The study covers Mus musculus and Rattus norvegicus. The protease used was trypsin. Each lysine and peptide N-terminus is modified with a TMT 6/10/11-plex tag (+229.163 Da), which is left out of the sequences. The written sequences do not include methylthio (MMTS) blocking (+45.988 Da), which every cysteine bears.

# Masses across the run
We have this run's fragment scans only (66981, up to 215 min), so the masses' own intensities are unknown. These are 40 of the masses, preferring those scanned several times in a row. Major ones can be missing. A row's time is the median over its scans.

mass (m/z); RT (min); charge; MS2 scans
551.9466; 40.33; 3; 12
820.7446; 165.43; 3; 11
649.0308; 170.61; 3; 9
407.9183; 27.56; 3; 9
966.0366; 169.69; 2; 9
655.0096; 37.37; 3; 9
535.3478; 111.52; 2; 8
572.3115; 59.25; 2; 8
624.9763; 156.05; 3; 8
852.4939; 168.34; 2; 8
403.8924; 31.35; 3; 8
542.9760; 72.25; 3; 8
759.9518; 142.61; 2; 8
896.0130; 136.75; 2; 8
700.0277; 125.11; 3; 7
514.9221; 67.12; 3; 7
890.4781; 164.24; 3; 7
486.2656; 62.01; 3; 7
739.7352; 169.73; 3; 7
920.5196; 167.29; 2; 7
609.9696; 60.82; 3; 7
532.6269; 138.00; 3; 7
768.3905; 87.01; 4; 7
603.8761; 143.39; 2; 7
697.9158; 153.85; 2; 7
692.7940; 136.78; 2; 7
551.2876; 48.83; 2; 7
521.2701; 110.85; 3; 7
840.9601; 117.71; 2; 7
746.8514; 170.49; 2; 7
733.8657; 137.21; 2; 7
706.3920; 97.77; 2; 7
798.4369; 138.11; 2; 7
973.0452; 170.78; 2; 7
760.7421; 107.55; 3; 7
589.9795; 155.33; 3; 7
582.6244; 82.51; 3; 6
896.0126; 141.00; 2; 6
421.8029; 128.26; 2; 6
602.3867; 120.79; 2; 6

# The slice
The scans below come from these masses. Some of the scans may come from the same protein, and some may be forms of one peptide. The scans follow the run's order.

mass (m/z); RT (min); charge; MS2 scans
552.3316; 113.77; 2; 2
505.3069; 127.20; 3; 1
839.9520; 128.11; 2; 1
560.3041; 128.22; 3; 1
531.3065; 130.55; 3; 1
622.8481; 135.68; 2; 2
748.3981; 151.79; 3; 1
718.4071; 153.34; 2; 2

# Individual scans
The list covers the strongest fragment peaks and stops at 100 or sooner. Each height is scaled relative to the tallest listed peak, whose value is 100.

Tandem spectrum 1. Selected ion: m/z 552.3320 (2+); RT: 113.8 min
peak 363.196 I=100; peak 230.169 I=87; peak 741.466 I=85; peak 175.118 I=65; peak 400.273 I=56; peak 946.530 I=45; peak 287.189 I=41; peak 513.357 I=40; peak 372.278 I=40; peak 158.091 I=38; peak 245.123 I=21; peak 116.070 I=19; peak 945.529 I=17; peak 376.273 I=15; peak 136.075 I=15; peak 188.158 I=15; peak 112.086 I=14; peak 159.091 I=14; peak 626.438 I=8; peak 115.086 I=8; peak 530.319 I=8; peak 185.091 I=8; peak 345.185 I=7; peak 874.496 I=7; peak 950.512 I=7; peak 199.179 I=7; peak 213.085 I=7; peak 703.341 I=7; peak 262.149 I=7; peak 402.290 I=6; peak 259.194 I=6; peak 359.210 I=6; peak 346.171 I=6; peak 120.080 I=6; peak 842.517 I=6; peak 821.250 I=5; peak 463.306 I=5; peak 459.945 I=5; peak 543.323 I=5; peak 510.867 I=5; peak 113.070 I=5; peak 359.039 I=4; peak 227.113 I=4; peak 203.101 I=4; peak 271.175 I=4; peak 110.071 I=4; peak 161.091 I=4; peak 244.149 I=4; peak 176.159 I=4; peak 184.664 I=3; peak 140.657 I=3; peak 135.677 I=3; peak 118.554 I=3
Potential peptides:
1. GILIDTSR 0.70
2. GILLDTSR 0.30
I/L variants: identical fragment masses.
What each peak is, assuming the first:
363.196 → y(3)
230.169 → tag ion
741.466 → b(5)
175.118 → y(1)
400.273 → b(2)
287.189 → b(1)
513.357 → b(3)
372.278 → a(2)
158.091 → y(1)-NH3
245.123 → y(2)-NH3
112.086 → imm(R-NH3)
626.438 → b(4)
345.185 → y(3)-H2O
262.149 → y(2)
259.194 → a(1)
346.171 → y(3)-NH3
842.517 → b(6)
543.323 → p-H2O++

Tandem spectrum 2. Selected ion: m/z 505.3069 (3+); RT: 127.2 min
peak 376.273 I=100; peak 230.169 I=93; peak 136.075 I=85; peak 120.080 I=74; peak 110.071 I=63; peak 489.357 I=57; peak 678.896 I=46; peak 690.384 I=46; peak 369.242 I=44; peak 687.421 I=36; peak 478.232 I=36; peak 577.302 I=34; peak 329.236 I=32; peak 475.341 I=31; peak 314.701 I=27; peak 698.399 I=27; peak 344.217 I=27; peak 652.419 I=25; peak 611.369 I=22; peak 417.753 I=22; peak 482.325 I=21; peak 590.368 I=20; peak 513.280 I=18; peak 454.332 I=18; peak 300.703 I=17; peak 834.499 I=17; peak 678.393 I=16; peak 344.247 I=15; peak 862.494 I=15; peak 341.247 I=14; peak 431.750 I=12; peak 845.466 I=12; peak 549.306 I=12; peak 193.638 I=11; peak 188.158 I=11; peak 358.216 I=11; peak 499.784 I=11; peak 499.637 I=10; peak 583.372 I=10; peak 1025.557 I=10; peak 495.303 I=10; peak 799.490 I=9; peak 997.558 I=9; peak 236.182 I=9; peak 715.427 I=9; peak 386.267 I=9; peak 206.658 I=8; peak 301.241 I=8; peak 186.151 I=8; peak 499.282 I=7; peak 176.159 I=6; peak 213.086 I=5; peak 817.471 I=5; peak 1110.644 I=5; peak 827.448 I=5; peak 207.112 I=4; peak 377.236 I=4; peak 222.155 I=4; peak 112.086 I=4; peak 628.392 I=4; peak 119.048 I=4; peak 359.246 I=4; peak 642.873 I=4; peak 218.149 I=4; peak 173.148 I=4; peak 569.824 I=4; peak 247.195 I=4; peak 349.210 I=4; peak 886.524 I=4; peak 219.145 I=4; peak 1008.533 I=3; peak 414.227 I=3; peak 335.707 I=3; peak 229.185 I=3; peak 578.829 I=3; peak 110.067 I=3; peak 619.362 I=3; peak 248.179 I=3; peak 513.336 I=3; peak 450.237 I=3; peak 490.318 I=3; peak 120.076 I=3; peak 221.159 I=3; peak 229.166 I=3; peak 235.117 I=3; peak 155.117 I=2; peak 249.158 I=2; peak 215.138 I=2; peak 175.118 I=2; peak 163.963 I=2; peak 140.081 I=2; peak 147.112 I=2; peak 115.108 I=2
Potential peptides:
1. RLESFYIK 0.99
What each peak is:
376.273 → y(1)
230.169 → tag ion
136.075 → imm(Y)
120.080 → imm(F)
489.357 → y(2)
314.701 → b(3)++
698.399 → b(4)-NH3
652.419 → y(3)
611.369 → b(3)-NH3
482.325 → b(2)-NH3
513.280 → b(6)++
834.499 → a(5)
862.494 → b(5)
431.750 → b(5)++
845.466 → b(5)-NH3
193.638 → b(1)++
358.216 → b(4)++
1025.557 → b(6)
799.490 → y(4)
997.558 → y(6)-H2O
715.427 → b(4)
386.267 → b(1)
499.282 → y(6)-H2O++
1110.644 → y(7)-H2O
112.086 → imm(R-NH3)
628.392 → b(3)
359.246 → y(1)-NH3
569.824 → b(7)++
349.210 → b(4)-H2O++
886.524 → y(5)
1008.533 → b(6)-NH3

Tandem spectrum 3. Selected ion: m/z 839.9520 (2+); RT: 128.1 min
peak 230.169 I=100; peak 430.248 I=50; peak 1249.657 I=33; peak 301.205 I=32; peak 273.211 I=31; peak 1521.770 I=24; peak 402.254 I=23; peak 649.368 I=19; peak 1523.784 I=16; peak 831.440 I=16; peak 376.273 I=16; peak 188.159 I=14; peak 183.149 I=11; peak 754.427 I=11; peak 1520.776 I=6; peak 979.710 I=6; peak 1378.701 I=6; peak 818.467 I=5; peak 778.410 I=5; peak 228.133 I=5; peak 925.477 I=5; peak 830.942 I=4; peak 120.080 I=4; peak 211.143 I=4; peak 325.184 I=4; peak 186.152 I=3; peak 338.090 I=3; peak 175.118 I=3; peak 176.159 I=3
Potential peptides:
1. AEPLNFEGSEK 0.99
What each peak is:
230.169 → tag ion
430.248 → b(2)
1249.657 → y(9)
301.205 → b(1)
273.211 → a(1)
402.254 → a(2)
649.368 → y(4)
831.440 → p-NH3++
376.273 → y(1)
183.149 → PL-CO internal
754.427 → b(5)
1378.701 → y(10)
778.410 → y(5)
228.133 → LN internal
925.477 → y(6)
830.942 → p-H2O++
120.080 → imm(F)
211.143 → PL internal
325.184 → PLN internal

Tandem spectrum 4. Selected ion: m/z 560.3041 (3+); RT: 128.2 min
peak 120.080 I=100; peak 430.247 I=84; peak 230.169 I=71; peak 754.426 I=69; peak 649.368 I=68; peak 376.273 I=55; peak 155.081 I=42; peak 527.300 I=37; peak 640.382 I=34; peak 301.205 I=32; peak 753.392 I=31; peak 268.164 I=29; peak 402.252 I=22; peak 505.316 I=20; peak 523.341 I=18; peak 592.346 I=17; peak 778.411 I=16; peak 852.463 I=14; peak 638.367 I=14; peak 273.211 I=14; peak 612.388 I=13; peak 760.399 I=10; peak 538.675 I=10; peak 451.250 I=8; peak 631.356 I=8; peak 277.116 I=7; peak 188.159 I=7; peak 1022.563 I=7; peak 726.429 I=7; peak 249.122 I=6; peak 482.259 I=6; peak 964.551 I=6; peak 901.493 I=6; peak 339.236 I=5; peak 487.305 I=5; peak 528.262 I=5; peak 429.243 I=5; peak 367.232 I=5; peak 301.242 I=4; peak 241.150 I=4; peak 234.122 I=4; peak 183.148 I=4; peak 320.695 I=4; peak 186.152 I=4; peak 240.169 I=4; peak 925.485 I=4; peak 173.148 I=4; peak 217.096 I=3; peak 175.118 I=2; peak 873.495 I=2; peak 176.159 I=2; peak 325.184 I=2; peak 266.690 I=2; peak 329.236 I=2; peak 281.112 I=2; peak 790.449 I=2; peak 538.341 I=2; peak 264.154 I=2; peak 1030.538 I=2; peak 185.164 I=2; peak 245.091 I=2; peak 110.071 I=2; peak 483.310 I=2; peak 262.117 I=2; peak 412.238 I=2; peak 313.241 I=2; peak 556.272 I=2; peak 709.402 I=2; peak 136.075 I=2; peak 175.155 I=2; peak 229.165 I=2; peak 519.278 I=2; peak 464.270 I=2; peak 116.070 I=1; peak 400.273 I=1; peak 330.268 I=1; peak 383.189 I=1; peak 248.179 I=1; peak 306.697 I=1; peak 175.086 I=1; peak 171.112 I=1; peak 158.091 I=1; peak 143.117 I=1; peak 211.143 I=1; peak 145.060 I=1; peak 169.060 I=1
The same neutral mass as scan 3, at another charge and at about the same time. Shared peaks include that scan's b(1), b(2), b(5), y(1), y(4), y(5) and y(6).
Potential peptides:
1. AEPLNFEGSEK 0.99
What each peak is:
120.080 → imm(F)
430.247 → b(2)
230.169 → tag ion
754.426 → b(5)
649.368 → y(4)
376.273 → y(1)
527.300 → b(3)
640.382 → b(4)
301.205 → b(1)
402.252 → a(2)
505.316 → y(2)
592.346 → y(3)
778.411 → y(5)
273.211 → a(1)
612.388 → a(4)
760.399 → y(5)-H2O
631.356 → y(4)-H2O
277.116 → FE internal
726.429 → a(5)
249.122 → FE-CO internal
901.493 → b(6)
487.305 → y(2)-H2O
234.122 → NF-CO internal
183.148 → PL-CO internal
925.485 → y(6)
873.495 → a(6)
325.184 → y(4)++
1030.538 → b(7)
262.117 → NF internal
412.238 → b(2)-H2O
211.143 → PL internal
145.060 → GS internal

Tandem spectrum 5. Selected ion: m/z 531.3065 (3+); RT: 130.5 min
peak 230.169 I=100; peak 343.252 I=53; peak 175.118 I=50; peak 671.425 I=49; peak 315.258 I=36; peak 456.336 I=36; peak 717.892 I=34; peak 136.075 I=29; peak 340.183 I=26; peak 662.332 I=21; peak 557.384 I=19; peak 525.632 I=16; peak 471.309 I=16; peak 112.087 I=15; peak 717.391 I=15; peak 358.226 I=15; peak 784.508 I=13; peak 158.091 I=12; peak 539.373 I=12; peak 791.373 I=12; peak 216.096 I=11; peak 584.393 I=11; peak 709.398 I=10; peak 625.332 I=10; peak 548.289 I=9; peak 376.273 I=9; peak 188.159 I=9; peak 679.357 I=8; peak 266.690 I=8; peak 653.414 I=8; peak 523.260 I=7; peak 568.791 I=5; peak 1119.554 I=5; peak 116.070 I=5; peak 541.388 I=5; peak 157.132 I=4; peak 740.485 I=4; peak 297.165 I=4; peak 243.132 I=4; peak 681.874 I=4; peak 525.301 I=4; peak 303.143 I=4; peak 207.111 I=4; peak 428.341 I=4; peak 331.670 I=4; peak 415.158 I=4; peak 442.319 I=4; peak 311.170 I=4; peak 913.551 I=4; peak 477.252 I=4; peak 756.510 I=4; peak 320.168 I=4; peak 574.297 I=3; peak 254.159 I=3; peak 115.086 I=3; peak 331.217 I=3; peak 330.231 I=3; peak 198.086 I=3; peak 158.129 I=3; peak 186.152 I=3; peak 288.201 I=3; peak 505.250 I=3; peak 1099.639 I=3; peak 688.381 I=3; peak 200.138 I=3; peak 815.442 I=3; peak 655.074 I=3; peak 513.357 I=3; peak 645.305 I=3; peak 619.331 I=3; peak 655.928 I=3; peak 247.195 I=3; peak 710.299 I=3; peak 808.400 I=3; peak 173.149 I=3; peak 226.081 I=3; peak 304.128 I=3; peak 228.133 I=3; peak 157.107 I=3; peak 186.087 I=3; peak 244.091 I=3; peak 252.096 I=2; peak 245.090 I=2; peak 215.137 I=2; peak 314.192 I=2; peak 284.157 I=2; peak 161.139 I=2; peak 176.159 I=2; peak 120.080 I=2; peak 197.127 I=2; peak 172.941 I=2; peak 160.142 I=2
Potential peptides:
1. IITNLENAYRR 0.99
What each peak is:
230.169 → tag ion
343.252 → b(1)
175.118 → y(1)
671.425 → b(4)
315.258 → a(1)
456.336 → b(2)
136.075 → imm(Y)
340.183 → y(5)++
662.332 → y(5)-NH3
557.384 → b(3)
525.632 → p-NH3+++
112.087 → imm(R-NH3)
784.508 → b(5)
158.091 → y(1)-NH3
539.373 → b(3)-H2O
791.373 → y(6)-NH3
216.096 → TN internal
709.398 → b(10)++
625.332 → y(10)++
548.289 → y(4)-NH3
679.357 → y(5)
653.414 → b(4)-H2O
568.791 → y(9)++
1119.554 → y(9)-NH3
243.132 → LE internal
525.301 → p-H2O+++
428.341 → a(2)
331.670 → y(5)-NH3++
913.551 → b(6)
477.252 → y(3)-NH3
756.510 → a(5)
320.168 → YR internal
331.217 → y(2)
198.086 → TN-H2O internal
505.250 → NAYR internal
200.138 → NL-CO internal
808.400 → y(6)
226.081 → EN-H2O internal
228.133 → NL internal
157.107 → y(1)-H2O
186.087 → NA internal
244.091 → EN internal
215.137 → IT internal
314.192 → y(2)-NH3
197.127 → IT-H2O internal

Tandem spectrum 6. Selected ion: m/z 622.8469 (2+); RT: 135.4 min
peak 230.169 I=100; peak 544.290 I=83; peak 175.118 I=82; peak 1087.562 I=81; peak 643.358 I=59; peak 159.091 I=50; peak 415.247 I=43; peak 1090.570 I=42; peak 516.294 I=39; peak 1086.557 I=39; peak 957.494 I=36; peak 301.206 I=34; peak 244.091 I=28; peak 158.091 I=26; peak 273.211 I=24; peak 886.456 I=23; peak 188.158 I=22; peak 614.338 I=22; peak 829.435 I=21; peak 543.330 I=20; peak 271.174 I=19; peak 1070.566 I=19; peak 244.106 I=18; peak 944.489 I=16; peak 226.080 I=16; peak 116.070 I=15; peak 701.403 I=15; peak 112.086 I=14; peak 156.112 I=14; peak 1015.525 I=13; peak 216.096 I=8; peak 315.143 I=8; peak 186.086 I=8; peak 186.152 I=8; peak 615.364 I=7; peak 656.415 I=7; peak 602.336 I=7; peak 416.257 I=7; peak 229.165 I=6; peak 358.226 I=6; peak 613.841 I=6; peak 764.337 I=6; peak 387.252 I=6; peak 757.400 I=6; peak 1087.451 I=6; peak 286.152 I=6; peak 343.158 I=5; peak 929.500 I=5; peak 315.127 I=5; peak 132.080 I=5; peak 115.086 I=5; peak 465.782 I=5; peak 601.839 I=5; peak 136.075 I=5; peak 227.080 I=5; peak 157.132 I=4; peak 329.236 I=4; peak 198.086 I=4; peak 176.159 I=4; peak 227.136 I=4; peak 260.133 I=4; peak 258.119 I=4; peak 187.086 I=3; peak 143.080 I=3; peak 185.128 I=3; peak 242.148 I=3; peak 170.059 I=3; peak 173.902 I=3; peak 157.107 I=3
Potential peptides:
1. ANEVWGALR 0.99
What each peak is:
230.169 → tag ion
544.290 → b(3)
175.118 → y(1)
643.358 → b(4)
159.091 → imm(W)
415.247 → b(2)
516.294 → a(3)
957.494 → b(7)
301.206 → b(1)
244.091 → NE internal
158.091 → y(1)-NH3
273.211 → a(1)
886.456 → b(6)
614.338 → p-NH3++
829.435 → b(5)
271.174 → y(2)-NH3
244.106 → WG internal
944.489 → y(8)
226.080 → NE-H2O internal
701.403 → y(6)
112.086 → imm(R-NH3)
216.096 → NE-CO internal
315.143 → WGA internal
615.364 → a(4)
602.336 → y(5)
416.257 → y(4)
613.841 → p-H2O++
387.252 → a(2)
286.152 → VW internal
343.158 → NEV internal
929.500 → a(7)
157.132 → AL-CO internal
185.128 → AL internal
242.148 → GAL internal
157.107 → y(1)-H2O

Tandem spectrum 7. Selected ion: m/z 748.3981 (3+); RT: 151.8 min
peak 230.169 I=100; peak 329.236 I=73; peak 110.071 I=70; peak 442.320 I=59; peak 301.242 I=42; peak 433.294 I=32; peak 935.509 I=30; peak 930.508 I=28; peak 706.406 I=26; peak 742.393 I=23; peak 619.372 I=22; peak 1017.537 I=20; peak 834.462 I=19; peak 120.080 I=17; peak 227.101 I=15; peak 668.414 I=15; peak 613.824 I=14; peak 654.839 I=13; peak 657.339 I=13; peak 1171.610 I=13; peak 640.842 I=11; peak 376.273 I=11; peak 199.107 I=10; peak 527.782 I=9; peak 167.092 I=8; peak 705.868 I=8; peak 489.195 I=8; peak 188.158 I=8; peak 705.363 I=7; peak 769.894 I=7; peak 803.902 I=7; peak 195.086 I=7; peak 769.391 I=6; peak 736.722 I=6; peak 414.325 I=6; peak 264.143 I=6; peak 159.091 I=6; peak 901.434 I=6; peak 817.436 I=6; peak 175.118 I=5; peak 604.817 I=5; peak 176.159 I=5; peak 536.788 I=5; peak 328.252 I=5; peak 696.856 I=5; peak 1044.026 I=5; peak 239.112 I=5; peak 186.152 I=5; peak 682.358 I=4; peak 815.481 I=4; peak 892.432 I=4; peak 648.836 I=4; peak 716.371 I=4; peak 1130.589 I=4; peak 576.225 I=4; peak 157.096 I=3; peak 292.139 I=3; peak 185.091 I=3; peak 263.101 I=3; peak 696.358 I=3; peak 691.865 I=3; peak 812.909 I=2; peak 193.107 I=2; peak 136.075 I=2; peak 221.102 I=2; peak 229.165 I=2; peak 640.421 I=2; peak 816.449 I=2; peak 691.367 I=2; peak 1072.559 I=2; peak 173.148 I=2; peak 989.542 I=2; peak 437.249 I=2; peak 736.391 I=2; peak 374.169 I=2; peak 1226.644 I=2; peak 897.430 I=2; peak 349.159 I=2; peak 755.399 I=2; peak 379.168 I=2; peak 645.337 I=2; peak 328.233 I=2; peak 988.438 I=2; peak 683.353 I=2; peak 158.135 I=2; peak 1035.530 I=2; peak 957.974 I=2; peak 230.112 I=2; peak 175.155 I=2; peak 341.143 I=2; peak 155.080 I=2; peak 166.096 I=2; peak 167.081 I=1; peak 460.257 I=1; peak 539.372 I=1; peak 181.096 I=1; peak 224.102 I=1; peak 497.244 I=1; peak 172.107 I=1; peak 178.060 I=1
Potential peptides:
1. VIPEFDSPGHTQSWGK 0.99
What each peak is:
230.169 → tag ion
329.236 → b(1)
110.071 → imm(H)
442.320 → b(2)
301.242 → a(1)
433.294 → y(2)
935.509 → y(6)
930.508 → b(6)
706.406 → y(4)
742.393 → p-H2O+++
619.372 → y(3)
1017.537 → b(7)
834.462 → y(5)
120.080 → imm(F)
227.101 → PE internal
668.414 → b(4)
613.824 → y(9)++
654.839 → b(10)++
657.339 → y(10)++
1171.610 → b(9)
376.273 → y(1)
199.107 → PE-CO internal
527.782 → y(7)-H2O++
167.092 → GH-CO internal
705.868 → b(11)++ M+1
489.195 → PEFD internal
705.363 → b(11)++
769.894 → b(12)++ M+1
803.902 → b(13)-H2O++
195.086 → GH internal
769.391 → b(12)++
414.325 → a(2)
159.091 → imm(W)
901.434 → y(14)++
817.436 → y(5)-NH3
604.817 → y(9)-H2O++
536.788 → y(7)++
239.112 → HT internal
815.481 → b(5)
892.432 → y(14)-H2O++
576.225 → PEFDS internal
157.096 → SP-CO internal
292.139 → PGH internal
185.091 → SP internal
263.101 → FD internal
696.358 → b(11)-H2O++
812.909 → b(13)++
221.102 → HT-H2O internal
640.421 → a(4)
816.449 → y(5)-H2O
1072.559 → y(7)
989.542 → a(7)
374.169 → PEF internal
1226.644 → y(9)
897.430 → b(14)-NH3++
379.168 → SPGH internal
957.974 → y(15)++
230.112 → TQ internal
155.080 → PG internal
167.081 → SP-H2O internal
539.372 → b(3)

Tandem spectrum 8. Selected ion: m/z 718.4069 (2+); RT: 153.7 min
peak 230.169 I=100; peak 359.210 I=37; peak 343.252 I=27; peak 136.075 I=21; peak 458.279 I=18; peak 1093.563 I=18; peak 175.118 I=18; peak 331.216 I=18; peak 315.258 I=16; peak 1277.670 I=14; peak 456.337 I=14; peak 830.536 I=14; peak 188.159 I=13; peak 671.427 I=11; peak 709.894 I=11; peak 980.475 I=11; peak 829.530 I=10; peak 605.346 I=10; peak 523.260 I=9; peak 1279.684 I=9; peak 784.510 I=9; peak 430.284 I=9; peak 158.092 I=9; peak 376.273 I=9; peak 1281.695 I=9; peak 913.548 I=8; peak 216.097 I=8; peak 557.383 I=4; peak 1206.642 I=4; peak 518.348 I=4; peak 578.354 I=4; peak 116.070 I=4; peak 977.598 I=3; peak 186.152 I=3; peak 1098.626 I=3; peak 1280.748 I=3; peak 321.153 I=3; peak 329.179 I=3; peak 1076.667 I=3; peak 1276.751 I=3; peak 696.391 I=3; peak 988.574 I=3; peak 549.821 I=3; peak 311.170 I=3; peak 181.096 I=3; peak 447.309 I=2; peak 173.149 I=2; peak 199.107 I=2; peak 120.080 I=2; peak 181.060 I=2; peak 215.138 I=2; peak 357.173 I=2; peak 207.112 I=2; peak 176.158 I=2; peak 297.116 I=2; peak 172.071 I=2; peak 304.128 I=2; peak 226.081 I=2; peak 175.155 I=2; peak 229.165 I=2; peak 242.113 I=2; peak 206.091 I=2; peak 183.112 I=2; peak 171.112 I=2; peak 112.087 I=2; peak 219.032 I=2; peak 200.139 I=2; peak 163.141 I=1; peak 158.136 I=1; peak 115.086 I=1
Relative to scan 5, the neutral mass is about 156.10 Da lighter. The peaks in common include that scan's b(1), b(2), b(3), b(4), b(5), b(6) and y(1). Moved by the same mass: that scan's y(5) to 523.260 (y(4) here).
Potential peptides:
1. IITNLENAYR 0.99
What each peak is:
230.169 → tag ion
343.252 → b(1)
136.075 → imm(Y)
1093.563 → y(9)
175.118 → y(1)
315.258 → a(1)
456.337 → b(2)
671.427 → b(4)
709.894 → p-NH3++
980.475 → y(8)
523.260 → y(4)
784.510 → b(5)
158.092 → y(1)-NH3
913.548 → b(6)
557.383 → b(3)
1098.626 → b(8)
321.153 → y(2)-NH3
329.179 → ITN internal
311.170 → ITN-H2O internal
357.173 → NLE internal
112.087 → imm(R-NH3)

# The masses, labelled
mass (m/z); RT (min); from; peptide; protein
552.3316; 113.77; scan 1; GILIDTSR (I or L uncertain); Hexb (or a close relative)
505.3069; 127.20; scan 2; RLESFYIK; Hexb
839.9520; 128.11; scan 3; AEPLNFEGSEK; Hexb
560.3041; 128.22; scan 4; AEPLNFEGSEK; Hexb
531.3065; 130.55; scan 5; IITNLENAYRR; Hexb
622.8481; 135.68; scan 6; ANEVWGALR; Hexb
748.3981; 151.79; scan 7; VIPEFDSPGHTQSWGK; Hexb
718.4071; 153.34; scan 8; IITNLENAYR; Hexb

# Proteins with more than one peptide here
- Scans 1, 2, 3, 4, 5, 6, 7 and 8: 7 peptides of Beta-hexosaminidase subunit beta (Hexb, Q6AXR4, Rattus norvegicus). These scans cover residues 140-148, 182-189, 263-278, 360-367, 444-454 and 496-506 of its 537 residues. 1 of the peptides could also come from a close relative.